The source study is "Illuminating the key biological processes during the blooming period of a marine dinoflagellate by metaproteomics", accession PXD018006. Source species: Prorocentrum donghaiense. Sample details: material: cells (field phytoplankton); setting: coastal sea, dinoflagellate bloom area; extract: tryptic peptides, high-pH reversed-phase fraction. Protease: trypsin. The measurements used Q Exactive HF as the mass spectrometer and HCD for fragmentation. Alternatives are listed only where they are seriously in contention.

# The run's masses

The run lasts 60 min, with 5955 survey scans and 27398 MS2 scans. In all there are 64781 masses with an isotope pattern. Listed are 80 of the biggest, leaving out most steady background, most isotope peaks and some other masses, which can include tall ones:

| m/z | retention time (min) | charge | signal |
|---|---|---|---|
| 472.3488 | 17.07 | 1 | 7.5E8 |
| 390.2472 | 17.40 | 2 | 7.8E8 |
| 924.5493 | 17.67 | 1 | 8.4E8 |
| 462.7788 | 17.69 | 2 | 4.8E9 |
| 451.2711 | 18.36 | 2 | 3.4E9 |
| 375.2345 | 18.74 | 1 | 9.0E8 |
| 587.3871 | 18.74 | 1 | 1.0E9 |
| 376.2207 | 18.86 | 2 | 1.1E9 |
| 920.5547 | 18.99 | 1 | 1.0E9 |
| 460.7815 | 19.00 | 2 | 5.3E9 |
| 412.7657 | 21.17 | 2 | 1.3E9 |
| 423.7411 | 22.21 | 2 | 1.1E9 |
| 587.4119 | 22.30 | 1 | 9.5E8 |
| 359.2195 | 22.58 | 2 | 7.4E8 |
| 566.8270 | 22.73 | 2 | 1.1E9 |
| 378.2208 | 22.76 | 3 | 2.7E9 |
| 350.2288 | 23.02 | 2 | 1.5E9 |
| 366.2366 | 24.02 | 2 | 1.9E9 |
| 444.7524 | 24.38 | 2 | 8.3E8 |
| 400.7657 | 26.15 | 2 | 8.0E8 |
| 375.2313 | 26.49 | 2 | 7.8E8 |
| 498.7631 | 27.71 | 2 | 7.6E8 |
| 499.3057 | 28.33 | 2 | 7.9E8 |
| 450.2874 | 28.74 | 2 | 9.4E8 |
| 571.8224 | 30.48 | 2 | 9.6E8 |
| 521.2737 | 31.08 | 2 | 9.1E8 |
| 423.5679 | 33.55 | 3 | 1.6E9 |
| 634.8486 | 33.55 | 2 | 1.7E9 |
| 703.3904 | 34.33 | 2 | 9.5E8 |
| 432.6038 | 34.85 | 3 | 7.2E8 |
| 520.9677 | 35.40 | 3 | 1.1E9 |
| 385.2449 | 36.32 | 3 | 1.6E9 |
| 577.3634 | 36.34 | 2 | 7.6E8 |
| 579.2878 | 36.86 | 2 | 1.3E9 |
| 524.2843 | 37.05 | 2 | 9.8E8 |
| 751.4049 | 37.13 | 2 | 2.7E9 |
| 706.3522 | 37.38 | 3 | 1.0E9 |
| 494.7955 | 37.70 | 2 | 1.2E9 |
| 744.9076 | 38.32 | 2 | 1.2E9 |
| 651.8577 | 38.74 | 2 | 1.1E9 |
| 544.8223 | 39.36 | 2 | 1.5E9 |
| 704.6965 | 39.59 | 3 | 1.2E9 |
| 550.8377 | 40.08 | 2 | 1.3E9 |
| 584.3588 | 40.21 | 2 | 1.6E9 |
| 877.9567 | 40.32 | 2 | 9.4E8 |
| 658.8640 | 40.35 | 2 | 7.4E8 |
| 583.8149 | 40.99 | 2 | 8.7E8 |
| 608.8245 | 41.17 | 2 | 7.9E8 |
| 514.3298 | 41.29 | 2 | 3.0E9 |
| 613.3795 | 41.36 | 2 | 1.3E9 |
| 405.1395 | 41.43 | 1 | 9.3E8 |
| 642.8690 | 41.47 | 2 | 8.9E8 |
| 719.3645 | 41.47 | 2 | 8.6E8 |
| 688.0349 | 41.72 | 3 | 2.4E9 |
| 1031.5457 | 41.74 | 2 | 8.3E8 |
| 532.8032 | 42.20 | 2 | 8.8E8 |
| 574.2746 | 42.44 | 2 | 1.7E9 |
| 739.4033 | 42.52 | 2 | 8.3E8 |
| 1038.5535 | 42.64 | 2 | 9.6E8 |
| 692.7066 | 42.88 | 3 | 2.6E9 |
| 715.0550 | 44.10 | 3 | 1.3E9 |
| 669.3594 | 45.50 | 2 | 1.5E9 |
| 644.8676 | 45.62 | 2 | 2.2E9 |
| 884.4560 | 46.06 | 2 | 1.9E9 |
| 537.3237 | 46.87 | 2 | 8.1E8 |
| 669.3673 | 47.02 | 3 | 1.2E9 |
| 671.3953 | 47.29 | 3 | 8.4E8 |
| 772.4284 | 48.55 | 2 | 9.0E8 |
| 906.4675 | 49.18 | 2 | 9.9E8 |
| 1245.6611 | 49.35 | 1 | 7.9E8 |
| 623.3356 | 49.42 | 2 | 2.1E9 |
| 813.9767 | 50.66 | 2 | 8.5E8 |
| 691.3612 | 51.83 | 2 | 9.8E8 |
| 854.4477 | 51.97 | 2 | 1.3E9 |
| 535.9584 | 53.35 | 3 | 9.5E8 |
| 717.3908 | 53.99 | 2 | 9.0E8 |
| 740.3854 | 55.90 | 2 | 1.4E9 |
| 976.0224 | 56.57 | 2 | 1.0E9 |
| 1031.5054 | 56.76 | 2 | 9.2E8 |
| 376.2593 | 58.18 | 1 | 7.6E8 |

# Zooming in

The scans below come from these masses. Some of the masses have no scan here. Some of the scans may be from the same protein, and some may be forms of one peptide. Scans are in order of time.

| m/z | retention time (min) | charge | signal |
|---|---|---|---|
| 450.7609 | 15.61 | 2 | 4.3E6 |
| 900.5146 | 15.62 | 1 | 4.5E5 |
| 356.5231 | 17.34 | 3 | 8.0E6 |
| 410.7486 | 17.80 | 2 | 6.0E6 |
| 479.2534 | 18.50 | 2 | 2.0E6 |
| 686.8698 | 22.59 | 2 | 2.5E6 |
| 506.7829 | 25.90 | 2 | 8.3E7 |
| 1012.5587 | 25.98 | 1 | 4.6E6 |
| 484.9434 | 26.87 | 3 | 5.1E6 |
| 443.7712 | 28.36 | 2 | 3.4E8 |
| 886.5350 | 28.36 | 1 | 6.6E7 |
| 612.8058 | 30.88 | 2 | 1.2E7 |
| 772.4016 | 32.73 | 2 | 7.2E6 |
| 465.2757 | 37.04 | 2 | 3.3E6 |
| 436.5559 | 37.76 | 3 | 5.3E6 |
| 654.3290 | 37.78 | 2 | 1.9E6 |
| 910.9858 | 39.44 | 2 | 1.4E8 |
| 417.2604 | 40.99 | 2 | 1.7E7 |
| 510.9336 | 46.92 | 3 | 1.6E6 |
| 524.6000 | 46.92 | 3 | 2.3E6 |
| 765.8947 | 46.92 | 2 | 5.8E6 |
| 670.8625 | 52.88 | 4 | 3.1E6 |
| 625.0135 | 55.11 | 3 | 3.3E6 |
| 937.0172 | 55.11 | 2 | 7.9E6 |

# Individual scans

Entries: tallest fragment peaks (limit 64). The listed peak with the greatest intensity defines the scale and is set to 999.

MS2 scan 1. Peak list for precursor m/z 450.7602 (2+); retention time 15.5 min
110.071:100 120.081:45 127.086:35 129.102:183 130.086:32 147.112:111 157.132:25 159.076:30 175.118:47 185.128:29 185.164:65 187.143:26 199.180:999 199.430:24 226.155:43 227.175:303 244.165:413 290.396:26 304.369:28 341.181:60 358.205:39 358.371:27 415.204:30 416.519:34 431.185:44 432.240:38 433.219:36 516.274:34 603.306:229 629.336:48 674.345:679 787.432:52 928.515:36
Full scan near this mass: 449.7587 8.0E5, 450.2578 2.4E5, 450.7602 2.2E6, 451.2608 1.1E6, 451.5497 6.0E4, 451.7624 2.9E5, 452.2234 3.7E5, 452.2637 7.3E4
Labelled peaks: y1 = 147.112 | y2 = 244.165 | y3 = 358.205 | y5 = 516.274 | y6 = 603.306 | y7 = 674.345 | y8 = 787.432 | b2 = 227.175 | y1-H2O = 129.102 | y1-NH3 = 130.086 | y2-H2O = 226.155 | y3-NH3 = 341.181 | a2 = 199.180 | int. LA-CO = 157.132 | int. AS = 159.076 | int. LA = 185.128
Top hit: LLASSANPK (secure)
From: Uncharacterized protein (PCOR1329_LOCUS9719, A0ABN9QET7, Prorocentrum cordatum)

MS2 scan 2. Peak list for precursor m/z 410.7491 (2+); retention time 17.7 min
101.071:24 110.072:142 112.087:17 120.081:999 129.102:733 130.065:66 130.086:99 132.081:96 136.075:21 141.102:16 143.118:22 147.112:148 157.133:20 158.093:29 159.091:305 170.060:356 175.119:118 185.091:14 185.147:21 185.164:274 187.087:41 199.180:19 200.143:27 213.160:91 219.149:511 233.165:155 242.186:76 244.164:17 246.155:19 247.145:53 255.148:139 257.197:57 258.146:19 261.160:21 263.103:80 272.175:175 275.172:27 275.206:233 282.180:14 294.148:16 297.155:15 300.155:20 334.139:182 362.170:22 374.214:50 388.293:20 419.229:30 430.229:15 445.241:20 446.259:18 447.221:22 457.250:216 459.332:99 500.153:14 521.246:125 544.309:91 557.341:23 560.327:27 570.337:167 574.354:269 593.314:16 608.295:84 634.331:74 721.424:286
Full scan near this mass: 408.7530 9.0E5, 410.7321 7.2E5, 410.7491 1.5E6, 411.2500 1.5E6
Labelled peaks: y1 = 147.112 | y2 = 275.206 | y3 = 388.293 | y4 = 459.332 | y5 = 574.354 | y6 = 721.424 | b2 = 247.145 | b3 = 362.170 | y1-H2O = 129.102 | y1-NH3 = 130.086 | y2-H2O = 257.197 | a2 = 219.149 | int. DAI = 300.155 | int. FDA = 334.139 | int. FDAI = 447.221 | imm(F) = 120.081
Top hit: VFDAIKK (secure)
From: 3-methyl-2-oxobutanoate dehydrogenase (2-methylpropanoyl-transferring) (PCOR1329_LOCUS2803, A0ABN9PKY0, Prorocentrum cordatum)

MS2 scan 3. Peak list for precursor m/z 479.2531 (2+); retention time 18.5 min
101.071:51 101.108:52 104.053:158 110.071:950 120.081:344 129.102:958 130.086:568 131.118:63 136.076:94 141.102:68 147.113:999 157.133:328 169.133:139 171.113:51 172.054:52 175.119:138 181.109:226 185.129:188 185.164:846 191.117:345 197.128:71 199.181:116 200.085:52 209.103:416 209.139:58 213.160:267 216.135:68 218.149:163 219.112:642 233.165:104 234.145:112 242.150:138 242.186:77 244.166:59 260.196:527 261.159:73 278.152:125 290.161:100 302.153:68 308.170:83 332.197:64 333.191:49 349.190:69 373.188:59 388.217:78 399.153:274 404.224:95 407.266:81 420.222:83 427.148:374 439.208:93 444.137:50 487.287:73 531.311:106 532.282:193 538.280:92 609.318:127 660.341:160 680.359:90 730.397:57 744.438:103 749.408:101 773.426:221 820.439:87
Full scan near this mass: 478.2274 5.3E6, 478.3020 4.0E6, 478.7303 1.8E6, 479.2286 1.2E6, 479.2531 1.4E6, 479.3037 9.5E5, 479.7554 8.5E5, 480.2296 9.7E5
Labelled peaks: y1 = 147.113 | y2 = 278.152 | y3 = 349.190 | y4 = 420.222 | y7 = 749.408 | y8 = 820.439 | b2 = 209.103 | b3 = 308.170 | b4 = 439.208 | b5 = 538.280 | b6 = 609.318 | b7 = 680.359 | y1-H2O = 129.102 | y1-NH3 = 130.086 | b3-H2O = 290.161 | a2 = 181.109 | int. VAA = 242.150 | int. AVM = 302.153 | int. MVAA = 373.188 | imm(K) = 101.108 | imm(M) = 104.053 | imm(H) = 110.071
Top hit: HAVMVAAMK (secure)
From: Uncharacterized protein (PCOR1329_LOCUS22864, A0ABN9RUR7, Prorocentrum cordatum)

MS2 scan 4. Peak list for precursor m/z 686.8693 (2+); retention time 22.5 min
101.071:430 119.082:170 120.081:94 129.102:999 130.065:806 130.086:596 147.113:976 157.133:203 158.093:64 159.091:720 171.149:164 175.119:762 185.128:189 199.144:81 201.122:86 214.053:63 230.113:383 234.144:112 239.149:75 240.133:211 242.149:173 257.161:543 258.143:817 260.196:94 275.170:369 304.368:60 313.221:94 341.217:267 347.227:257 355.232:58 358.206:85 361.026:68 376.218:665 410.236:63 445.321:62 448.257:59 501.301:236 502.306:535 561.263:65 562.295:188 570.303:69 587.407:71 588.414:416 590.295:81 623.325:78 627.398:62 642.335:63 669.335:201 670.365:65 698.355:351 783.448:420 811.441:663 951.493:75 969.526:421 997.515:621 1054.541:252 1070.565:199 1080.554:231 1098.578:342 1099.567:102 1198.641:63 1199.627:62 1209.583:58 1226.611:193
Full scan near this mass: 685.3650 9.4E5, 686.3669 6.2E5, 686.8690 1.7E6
Labelled peaks: y1 = 147.113 | y2 = 275.170 | y3 = 376.218 | y4 = 562.295 | b2 = 185.128 | b5 = 570.303 | b6 = 698.355 | b7 = 811.441 | b8 = 997.515 | b9 = 1098.578 | b10 = 1226.611 | y1-H2O = 129.102 | y1-NH3 = 130.086 | y2-H2O = 257.161 | y2-NH3 = 258.143 | y3-H2O = 358.206 | b9-H2O = 1080.554 | b10-NH3 = 1209.583 | a2 = 157.133 | a6 = 670.365 | a7 = 783.448 | a8 = 969.526 | a9 = 1070.565 | int. TQ = 230.113 | int. QL = 242.149 | imm(Q) = 101.071 | imm(W) = 159.091
Top hit: IADRNQLWTQK (secure)
From: Proteasome subunit alpha type (PCOR1329_LOCUS82434, A0ABN9Y4F4, Prorocentrum cordatum)

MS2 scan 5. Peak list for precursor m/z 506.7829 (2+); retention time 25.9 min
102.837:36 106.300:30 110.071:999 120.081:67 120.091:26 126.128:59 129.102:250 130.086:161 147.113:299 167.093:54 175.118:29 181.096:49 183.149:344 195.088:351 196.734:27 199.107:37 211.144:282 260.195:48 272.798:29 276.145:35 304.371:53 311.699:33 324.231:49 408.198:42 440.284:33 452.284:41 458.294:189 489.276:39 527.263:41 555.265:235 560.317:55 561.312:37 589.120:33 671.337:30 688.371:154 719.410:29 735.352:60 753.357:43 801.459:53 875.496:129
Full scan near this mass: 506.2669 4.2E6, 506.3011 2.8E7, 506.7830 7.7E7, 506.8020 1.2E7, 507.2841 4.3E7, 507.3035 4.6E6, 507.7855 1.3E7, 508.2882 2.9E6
Labelled peaks: y1 = 147.113 | y2 = 260.195 | y4 = 458.294 | y7 = 719.410 | y9 = 875.496 | b2 = 195.088 | b5 = 408.198 | b6 = 555.265 | b8 = 753.357 | y1-H2O = 129.102 | y1-NH3 = 130.086 | y4-H2O = 440.284 | y8-NH3 = 801.459 | b3-H2O = 276.145 | b8-H2O = 735.352 | a2 = 167.093 | int. PT-H2O = 181.096 | int. PT = 199.107 | imm(H) = 110.071 | imm(F) = 120.081
Top hit: HGVGGFPTIK (secure)
From: Thioredoxin domain-containing protein (PCOR1329_LOCUS66999, A0ABN9WG22, Prorocentrum cordatum)

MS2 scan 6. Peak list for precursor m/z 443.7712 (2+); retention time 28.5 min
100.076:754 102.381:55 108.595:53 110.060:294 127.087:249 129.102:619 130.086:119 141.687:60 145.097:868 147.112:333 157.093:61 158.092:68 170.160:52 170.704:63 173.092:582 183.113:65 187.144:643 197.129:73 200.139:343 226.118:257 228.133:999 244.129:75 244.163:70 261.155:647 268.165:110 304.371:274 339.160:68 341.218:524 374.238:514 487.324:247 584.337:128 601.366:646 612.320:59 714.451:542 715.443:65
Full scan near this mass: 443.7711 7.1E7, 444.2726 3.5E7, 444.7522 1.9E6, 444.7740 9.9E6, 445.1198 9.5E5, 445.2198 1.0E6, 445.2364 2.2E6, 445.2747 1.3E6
Labelled peaks: y1 = 147.112 | y2 = 261.155 | y3 = 374.238 | y4 = 487.324 | y4 2+ = 244.163 | y5 = 601.366 | y6 = 714.451 | b2 = 173.092 | y1-H2O = 129.102 | y1-NH3 = 130.086 | y2-NH3 = 244.129 | y5-NH3 = 584.337 | b3-H2O = 268.165 | a2 = 145.097 | int. IN-CO = 200.139 | int. IN = 228.133 | int. INI = 341.218
Top hit: ATINILNK (probable)
From: Cilia- and flagella-associated protein 157 (PCOR1329_LOCUS3915, A0ABN9PKZ8, Prorocentrum cordatum)

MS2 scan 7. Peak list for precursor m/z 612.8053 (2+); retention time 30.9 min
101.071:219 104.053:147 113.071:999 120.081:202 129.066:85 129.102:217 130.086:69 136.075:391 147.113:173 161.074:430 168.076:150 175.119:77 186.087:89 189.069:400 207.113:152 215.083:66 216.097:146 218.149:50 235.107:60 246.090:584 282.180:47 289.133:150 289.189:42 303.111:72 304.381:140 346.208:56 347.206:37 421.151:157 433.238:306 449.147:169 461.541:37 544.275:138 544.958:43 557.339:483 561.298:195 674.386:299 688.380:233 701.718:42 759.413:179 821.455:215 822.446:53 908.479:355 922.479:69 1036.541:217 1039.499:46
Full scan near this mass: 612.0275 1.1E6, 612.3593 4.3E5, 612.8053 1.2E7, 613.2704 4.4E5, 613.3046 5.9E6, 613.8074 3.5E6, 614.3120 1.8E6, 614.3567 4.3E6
Labelled peaks: y1 = 147.113 | y2 = 218.149 | y3 = 289.189 | y4 = 346.208 | y5 = 433.238 | y6 = 561.298 | y7 = 674.386 | y8 = 821.455 | y9 = 908.479 | y11 = 1036.541 | b2 = 189.069 | b3 = 246.090 | y1-H2O = 129.102 | y1-NH3 = 130.086 | y6-NH3 = 544.275 | a2 = 161.074 | int. GA = 129.066 | int. SF-CO = 207.113 | int. QS = 216.097 | int. SF = 235.107 | imm(Q) = 101.071 | imm(M) = 104.053 | imm(F) = 120.081
Top hit: GMGASFLQSGAAK (secure)
From: Uncharacterized protein (PCOR1329_LOCUS42600, A0ABN9TV18, Prorocentrum cordatum)

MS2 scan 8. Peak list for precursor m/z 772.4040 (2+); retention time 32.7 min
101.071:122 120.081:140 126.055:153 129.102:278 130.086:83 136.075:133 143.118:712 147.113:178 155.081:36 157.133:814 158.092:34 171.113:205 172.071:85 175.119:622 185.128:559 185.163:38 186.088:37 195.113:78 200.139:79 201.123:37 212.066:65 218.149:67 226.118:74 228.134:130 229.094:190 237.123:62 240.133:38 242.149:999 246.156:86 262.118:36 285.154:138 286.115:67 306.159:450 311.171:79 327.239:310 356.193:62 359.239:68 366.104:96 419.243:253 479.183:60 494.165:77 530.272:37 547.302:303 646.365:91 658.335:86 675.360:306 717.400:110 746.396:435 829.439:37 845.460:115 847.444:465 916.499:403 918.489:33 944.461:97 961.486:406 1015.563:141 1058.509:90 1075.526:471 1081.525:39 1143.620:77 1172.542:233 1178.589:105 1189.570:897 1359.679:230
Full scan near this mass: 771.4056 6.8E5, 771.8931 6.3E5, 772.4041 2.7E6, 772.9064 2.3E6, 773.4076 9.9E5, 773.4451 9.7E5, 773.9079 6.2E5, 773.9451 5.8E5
Labelled peaks: y1 = 175.119 | y2 = 306.159 | y3 = 419.243 | y4 = 547.302 | y5 = 675.360 | y6 = 746.396 | y7 = 847.444 | y8 = 961.486 | y9 = 1075.526 | y10 = 1189.570 | y12 = 1359.679 | b2 = 185.128 | b3 = 242.149 | y1-NH3 = 158.092 | y4-NH3 = 530.272 | y5-NH3 = 658.335 | y7-H2O = 829.439 | y8-NH3 = 944.461 | y9-NH3 = 1058.509 | y10-NH3 = 1172.542 | a2 = 157.133 | int. IG-CO = 143.118 | int. IG = 171.113 | int. IN-CO = 200.139 | int. IN = 228.134 | int. NN = 229.094 | int. GIN = 285.154 | imm(Q) = 101.071
Top hit: AIGINNNTAQQIMR (secure)
From: Proteasome subunit alpha type (PCOR1329_LOCUS57353, A0ABN9VFG5, Prorocentrum cordatum)

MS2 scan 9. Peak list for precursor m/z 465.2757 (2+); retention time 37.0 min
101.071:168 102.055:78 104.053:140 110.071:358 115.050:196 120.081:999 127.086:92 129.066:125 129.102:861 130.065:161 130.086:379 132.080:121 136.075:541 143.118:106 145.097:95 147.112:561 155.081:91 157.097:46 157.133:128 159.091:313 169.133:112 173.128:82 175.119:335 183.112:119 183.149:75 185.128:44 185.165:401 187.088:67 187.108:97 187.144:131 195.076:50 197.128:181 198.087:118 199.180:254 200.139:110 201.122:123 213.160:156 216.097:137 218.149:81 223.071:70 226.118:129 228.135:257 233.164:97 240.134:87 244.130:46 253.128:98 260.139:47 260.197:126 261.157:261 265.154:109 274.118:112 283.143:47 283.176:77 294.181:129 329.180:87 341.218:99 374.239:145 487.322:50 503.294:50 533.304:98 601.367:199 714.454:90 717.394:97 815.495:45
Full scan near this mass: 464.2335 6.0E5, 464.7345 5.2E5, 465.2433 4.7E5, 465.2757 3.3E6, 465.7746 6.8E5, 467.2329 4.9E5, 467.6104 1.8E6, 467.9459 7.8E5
Compared with scan 6, this peptide measures about 43.01 Da heavier. The peaks in common include scan 6's y1, y2, y3, y4, y5 and y6. Moved by the same mass: scan 6's b2 to 216.097.
Labelled peaks: y1 = 147.112 | y2 = 261.157 | y3 = 374.239 | y4 = 487.322 | y5 = 601.367 | y6 = 714.454 | y7 = 815.495 | b1 = 115.050 | b2 = 216.097 | b3 = 329.180 | y1-H2O = 129.102 | y1-NH3 = 130.086 | y2-NH3 = 244.130 | b2-H2O = 198.087 | int. INI = 341.218
Top hit: [Carbamyl]-ATINILNK (probable)
From: Cilia- and flagella-associated protein 157 (PCOR1329_LOCUS3915, A0ABN9PKZ8, Prorocentrum cordatum)

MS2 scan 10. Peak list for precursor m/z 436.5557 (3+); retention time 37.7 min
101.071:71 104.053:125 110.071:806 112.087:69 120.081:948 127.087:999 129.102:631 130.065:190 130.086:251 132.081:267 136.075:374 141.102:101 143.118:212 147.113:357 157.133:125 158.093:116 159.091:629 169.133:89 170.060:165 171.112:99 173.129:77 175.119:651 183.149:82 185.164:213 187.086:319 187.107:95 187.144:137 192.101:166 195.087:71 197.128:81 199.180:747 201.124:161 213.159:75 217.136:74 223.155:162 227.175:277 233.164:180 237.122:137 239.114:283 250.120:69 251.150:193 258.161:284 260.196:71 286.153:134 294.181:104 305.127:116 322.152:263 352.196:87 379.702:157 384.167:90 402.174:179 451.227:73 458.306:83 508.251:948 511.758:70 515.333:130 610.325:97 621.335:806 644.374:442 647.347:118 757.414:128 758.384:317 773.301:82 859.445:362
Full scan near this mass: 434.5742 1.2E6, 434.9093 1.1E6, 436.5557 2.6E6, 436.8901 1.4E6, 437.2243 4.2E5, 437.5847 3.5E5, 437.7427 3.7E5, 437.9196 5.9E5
Labelled peaks: y1 = 175.119 | y3 = 451.227 | y4 = 508.251 | y5 = 621.335 | y6 = 758.384 | y6 2+ = 379.702 | y7 = 859.445 | y8 2+ = 511.758 | b2 = 286.153 | y1-NH3 = 158.093 | a2 = 258.161 | int. LG-CO = 143.118 | int. LG = 171.112 | int. HL-CO = 223.155 | int. TH = 239.114 | int. HL = 251.150 | int. THL = 352.196 | int. YTH-H2O = 384.167 | int. YTH = 402.174 | imm(H) = 110.071 | imm(R-NH3) = 112.087 | imm(F) = 120.081 | imm(Y) = 136.075 | imm(W) = 159.091
Top hit: VWYTHLGFER (secure)
From: NADP-dependent oxidoreductase domain-containing protein (PCOR1329_LOCUS66994, A0ABN9WJ71, Prorocentrum cordatum)

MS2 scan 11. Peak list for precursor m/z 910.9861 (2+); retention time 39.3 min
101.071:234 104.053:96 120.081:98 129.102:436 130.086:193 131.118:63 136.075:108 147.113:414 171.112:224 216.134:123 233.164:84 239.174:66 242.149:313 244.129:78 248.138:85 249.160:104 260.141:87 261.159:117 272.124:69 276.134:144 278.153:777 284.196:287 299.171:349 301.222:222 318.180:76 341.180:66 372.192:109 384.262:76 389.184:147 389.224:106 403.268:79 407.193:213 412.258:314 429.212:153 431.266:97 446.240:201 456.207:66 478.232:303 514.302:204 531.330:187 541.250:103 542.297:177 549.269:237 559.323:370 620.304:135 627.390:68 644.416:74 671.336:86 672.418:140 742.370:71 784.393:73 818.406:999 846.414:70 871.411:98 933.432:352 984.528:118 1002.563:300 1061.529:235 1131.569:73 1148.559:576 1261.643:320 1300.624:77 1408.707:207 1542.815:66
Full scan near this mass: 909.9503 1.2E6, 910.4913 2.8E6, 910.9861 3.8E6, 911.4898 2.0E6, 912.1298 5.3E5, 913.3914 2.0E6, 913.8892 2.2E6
Labelled peaks: none
Top hit: none found

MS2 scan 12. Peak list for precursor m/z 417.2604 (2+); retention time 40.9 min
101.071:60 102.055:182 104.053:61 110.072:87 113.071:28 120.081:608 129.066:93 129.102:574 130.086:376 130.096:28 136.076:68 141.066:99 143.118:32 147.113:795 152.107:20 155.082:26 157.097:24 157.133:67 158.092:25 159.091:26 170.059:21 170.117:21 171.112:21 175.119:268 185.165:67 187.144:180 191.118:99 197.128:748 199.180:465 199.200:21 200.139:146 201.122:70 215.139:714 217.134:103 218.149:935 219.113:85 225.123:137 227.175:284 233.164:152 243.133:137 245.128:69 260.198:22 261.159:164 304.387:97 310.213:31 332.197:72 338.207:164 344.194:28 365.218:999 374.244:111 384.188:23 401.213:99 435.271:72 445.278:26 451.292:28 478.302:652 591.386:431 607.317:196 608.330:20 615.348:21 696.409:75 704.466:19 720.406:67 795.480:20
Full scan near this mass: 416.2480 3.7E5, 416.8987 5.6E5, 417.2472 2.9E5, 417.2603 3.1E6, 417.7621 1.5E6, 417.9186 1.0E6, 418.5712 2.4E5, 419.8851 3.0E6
Labelled peaks: y1 = 147.113 | y2 = 218.149 | y3 = 365.218 | y4 = 478.302 | y5 = 591.386 | y6 = 704.466 | b2 = 243.133 | y1-H2O = 129.102 | y1-NH3 = 130.086 | y2-H2O = 200.139 | y2-NH3 = 201.122 | b2-H2O = 225.123 | b3-H2O = 338.207 | b4-H2O = 451.292 | a1 = 102.055 | a2 = 215.139 | int. FA-CO = 191.118 | int. IL-CO = 199.180 | int. FA = 219.113 | int. IL = 227.175 | int. LF-CO = 233.164 | int. LF = 261.159 | int. LFA = 332.197 | int. LLF = 374.244 | int. LLFA = 445.278 | imm(F) = 120.081
Top hit: EILLFAK (uncertain); alternatively ELLLFAK (uncertain)
Leucine and isoleucine cannot be told apart here.
From: Uncharacterized protein (PCOR1329_LOCUS42600, A0ABN9TV18, Prorocentrum cordatum)

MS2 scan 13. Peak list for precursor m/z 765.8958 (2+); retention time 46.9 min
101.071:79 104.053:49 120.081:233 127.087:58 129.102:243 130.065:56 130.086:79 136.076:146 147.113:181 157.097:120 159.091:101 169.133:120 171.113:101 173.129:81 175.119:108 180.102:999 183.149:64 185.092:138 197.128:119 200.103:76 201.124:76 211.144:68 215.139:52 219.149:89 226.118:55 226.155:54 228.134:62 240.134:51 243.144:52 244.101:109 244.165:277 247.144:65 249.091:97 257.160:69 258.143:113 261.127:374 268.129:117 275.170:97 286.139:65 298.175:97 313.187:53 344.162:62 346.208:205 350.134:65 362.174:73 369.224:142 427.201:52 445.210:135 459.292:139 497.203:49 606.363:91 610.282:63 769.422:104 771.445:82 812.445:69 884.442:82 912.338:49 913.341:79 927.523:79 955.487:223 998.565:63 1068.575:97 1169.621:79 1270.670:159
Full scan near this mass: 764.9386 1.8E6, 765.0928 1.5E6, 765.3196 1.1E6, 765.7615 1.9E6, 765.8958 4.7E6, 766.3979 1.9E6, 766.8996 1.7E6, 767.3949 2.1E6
Labelled peaks: y1 = 147.113 | y2 = 275.170 | y3 = 346.208 | y4 = 459.292 | y5 = 606.363 | y6 = 769.422 | y7 = 884.442 | y8 = 955.487 | y9 = 1068.575 | y10 = 1169.621 | y11 = 1270.670 | b2 = 261.127 | b3 = 362.174 | y1-H2O = 129.102 | y1-NH3 = 130.086 | y2-H2O = 257.160 | y2-NH3 = 258.143 | b2-CH4SO = 197.128 | b3-CH4SO = 298.175 | b3-H2O = 344.162 | b4-H2O = 445.210 | int. LAQ = 313.187 | int. ADY = 350.134 | int. ADYF = 497.203 | imm(Q) = 101.071 | imm(M) = 104.053 | imm(F) = 120.081 | imm(Y) = 136.076
Top hit: IM[Oxidation]TTIADYFLAQK (secure)
From: Uncharacterized protein (PCOR1329_LOCUS22864, A0ABN9RUR7, Prorocentrum cordatum)

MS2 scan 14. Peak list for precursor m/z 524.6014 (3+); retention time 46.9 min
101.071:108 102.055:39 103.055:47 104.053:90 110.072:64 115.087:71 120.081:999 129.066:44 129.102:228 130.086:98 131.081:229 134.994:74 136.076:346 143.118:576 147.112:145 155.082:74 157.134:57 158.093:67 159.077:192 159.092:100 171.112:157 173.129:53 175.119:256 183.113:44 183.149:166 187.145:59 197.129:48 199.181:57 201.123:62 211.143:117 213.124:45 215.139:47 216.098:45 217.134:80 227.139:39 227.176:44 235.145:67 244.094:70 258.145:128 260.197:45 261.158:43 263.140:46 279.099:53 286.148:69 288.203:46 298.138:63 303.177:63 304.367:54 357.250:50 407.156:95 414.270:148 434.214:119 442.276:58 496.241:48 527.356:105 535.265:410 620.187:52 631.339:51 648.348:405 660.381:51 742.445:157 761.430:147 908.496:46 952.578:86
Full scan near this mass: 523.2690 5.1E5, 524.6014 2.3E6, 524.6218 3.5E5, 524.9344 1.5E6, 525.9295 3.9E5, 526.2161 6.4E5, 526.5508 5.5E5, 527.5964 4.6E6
Labelled peaks: y1 = 175.119 | y2 = 303.177 | y3 = 434.214 | y4 = 535.265 | y5 = 648.348 | y6 = 761.430 | y7 = 908.496 | b2 = 159.077 | b3 = 258.145 | y1-NH3 = 158.093 | y2-NH3 = 286.148 | a2 = 131.081 | int. AV-CO = 143.118 | int. AV = 171.112 | int. LT-CO = 187.145 | int. LT-H2O = 197.129 | int. LL-CO = 199.181 | int. LT = 215.139 | int. DQ-CO = 216.098 | int. LL = 227.176 | int. VY-CO = 235.145 | int. DQ = 244.094 | int. FL = 261.158 | int. VY = 263.140 | int. YD = 279.099 | int. YDQ = 407.156 | imm(Q) = 101.071 | imm(M) = 104.053 | imm(F) = 120.081 | imm(Y) = 136.076
Top hit: SAVYDQFLLTMQR (secure)
From: 3-methyl-2-oxobutanoate dehydrogenase (2-methylpropanoyl-transferring) (PCOR1329_LOCUS2803, A0ABN9PKY0, Prorocentrum cordatum)

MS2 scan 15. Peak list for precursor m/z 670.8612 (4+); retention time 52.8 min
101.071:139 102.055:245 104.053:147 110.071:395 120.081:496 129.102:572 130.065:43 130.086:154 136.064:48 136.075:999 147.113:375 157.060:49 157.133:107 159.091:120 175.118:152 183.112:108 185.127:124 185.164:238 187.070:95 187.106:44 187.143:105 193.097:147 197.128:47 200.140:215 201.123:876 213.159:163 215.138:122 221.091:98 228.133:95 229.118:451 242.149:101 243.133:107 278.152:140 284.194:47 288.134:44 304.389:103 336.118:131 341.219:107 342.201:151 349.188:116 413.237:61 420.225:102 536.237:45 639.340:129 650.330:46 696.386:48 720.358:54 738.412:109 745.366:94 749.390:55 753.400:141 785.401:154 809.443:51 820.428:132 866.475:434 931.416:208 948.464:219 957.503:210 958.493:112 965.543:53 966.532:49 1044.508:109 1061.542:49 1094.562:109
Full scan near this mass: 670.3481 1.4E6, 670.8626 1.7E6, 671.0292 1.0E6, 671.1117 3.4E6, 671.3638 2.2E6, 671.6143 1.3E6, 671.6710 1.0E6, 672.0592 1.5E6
Compared with scan 3, this peptide measures about 1722.92 Da heavier. Recurring here: scan 3's y1, y2, y3, y4 and y8.
Labelled peaks: y1 = 147.113 | y2 = 278.152 | y3 = 349.188 | y4 = 420.225 | y6 = 650.330 | y8 = 820.428 | y9 = 957.503 | y10 = 1094.562 | y13 2+ = 696.386 | b2 = 229.118 | b3 = 342.201 | b4 = 413.237 | b7 = 785.401 | b8 = 948.464 | b9 = 1061.542 | b17 2+ = 966.532 | y1-H2O = 129.102 | y1-NH3 = 130.086 | b6-NH3 = 639.340 | b9-NH3 = 1044.508 | a2 = 201.123 | int. LA-CO = 157.133 | int. LA = 185.127 | int. VL-CO = 185.164 | int. AK = 200.140 | int. VL = 213.159 | int. LE-CO = 215.138 | int. VAA = 242.149 | int. LE = 243.133 | int. VLA = 284.194 | int. KDEY = 536.237 | imm(E) = 102.055 | imm(M) = 104.053 | imm(H) = 110.071 | imm(Y) = 136.075
Top hit: DLLAKDEYLEVLALHHAVMVAAMK (secure)
From: Uncharacterized protein (PCOR1329_LOCUS22864, A0ABN9RUR7, Prorocentrum cordatum)

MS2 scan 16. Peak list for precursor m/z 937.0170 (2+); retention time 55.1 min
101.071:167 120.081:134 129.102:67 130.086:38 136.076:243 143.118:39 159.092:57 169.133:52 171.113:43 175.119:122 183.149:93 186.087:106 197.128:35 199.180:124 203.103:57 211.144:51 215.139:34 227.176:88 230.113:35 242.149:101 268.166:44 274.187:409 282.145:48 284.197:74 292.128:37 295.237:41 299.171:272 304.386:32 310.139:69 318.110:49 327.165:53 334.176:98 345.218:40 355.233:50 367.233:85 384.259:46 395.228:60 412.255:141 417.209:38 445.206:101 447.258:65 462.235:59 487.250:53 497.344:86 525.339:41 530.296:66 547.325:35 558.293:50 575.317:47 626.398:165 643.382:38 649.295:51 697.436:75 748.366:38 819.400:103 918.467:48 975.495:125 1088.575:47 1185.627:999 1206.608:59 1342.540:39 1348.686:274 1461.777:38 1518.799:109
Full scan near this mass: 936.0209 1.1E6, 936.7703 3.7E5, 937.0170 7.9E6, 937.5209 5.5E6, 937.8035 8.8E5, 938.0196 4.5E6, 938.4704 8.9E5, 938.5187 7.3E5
Labelled peaks: y1 = 175.119 | y2 = 274.187 | y5 = 649.295 | y6 = 748.366 | y7 = 819.400 | y8 = 918.467 | y9 = 975.495 | y10 = 1088.575 | y11 = 1185.627 | y12 = 1348.686 | y13 = 1461.777 | y14 = 1518.799 | b2 = 227.176 | b3 = 355.233 | b4 = 412.255 | b5 = 525.339 | b4-NH3 = 395.228 | a2 = 199.180 | a4 = 384.259 | a5 = 497.344 | int. GL-CO = 143.118 | int. GL = 171.113 | int. PL-CO = 183.149 | int. QG = 186.087 | int. PL = 211.144 | int. LQ = 242.149 | int. PLG = 268.166 | int. LQG = 299.171 | int. GLY = 334.176 | int. PLGV = 367.233 | int. QGLY = 462.235 | imm(Q) = 101.071 | imm(Y) = 136.076
Top hit: LLQGLYPLGVAVMEDVR (secure)
From: Uncharacterized protein (PCOR1329_LOCUS81733, A0ABN9Y1U4, Prorocentrum cordatum)

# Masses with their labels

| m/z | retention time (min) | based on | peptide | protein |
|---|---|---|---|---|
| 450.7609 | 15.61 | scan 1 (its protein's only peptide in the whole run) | LLASSANPK | Uncharacterized protein (A0ABN9QET7) (rests on one peptide) |
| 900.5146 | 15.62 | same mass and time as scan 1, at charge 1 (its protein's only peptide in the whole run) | LLASSANPK | Uncharacterized protein (A0ABN9QET7) (rests on one peptide) |
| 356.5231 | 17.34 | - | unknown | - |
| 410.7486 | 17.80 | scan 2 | VFDAIKK | 3-methyl-2-oxobutanoate dehydrogenase (2-methylpropanoyl-transferring) (A0ABN9PKY0) |
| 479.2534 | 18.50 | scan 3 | HAVMVAAMK | Uncharacterized protein (A0ABN9RUR7) |
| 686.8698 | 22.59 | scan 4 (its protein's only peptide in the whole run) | IADRNQLWTQK | Proteasome subunit alpha type (A0ABN9Y4F4) (rests on one peptide) |
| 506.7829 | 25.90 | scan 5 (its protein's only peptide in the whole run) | HGVGGFPTIK | Thioredoxin domain-containing protein (A0ABN9WG22) (rests on one peptide) |
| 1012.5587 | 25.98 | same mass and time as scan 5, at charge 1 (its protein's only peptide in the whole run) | HGVGGFPTIK | Thioredoxin domain-containing protein (A0ABN9WG22) (rests on one peptide) |
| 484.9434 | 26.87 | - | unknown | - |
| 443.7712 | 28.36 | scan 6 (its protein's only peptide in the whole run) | ATINILNK | Cilia- and flagella-associated protein 157 (A0ABN9PKZ8) (rests on one peptide) |
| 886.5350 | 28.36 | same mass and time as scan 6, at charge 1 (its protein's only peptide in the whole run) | ATINILNK | Cilia- and flagella-associated protein 157 (A0ABN9PKZ8) (rests on one peptide) |
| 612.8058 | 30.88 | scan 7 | GMGASFLQSGAAK | Uncharacterized protein (A0ABN9TV18) |
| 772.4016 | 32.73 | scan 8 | AIGINNNTAQQIMR | Proteasome subunit alpha type (A0ABN9VFG5) |
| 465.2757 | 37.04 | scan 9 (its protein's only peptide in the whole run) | [Carbamyl]-ATINILNK | Cilia- and flagella-associated protein 157 (A0ABN9PKZ8) (rests on one peptide) |
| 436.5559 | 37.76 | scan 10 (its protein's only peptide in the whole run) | VWYTHLGFER | NADP-dependent oxidoreductase domain-containing protein (A0ABN9WJ71) (rests on one peptide) |
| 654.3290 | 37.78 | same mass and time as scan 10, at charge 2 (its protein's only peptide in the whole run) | VWYTHLGFER | NADP-dependent oxidoreductase domain-containing protein (A0ABN9WJ71) (rests on one peptide) |
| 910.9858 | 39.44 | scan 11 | unknown | - |
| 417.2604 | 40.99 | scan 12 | EILLFAK (I or L uncertain) | Uncharacterized protein (A0ABN9TV18) |
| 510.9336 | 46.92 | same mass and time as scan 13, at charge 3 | IM[Oxidation]TTIADYFLAQK | Uncharacterized protein (A0ABN9RUR7) |
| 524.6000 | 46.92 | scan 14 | SAVYDQFLLTMQR | 3-methyl-2-oxobutanoate dehydrogenase (2-methylpropanoyl-transferring) (A0ABN9PKY0) |
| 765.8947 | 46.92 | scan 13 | IM[Oxidation]TTIADYFLAQK | Uncharacterized protein (A0ABN9RUR7) |
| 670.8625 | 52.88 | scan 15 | DLLAKDEYLEVLALHHAVMVAAMK | Uncharacterized protein (A0ABN9RUR7) |
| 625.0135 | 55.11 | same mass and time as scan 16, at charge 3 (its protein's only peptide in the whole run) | LLQGLYPLGVAVMEDVR | Uncharacterized protein (A0ABN9Y1U4) (rests on one peptide) |
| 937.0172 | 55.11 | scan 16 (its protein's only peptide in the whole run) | LLQGLYPLGVAVMEDVR | Uncharacterized protein (A0ABN9Y1U4) (rests on one peptide) |

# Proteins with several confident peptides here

- Scans 2 and 14: 2 peptides of 3-methyl-2-oxobutanoate dehydrogenase (2-methylpropanoyl-transferring) (PCOR1329_LOCUS2803, A0ABN9PKY0, Prorocentrum cordatum). These scans cover residues 105-117 and 783-789 of its 793 residues.
- Scans 3, 13 and 15: 3 peptides of Uncharacterized protein (PCOR1329_LOCUS22864, A0ABN9RUR7, Prorocentrum cordatum). These scans cover residues 25-37 and 41-64 of its 91 residues.
- Scans 7 and 12: 2 peptides of Uncharacterized protein (PCOR1329_LOCUS42600, A0ABN9TV18, Prorocentrum cordatum). These scans cover residues 247-259 and 582-588 of its 732 residues.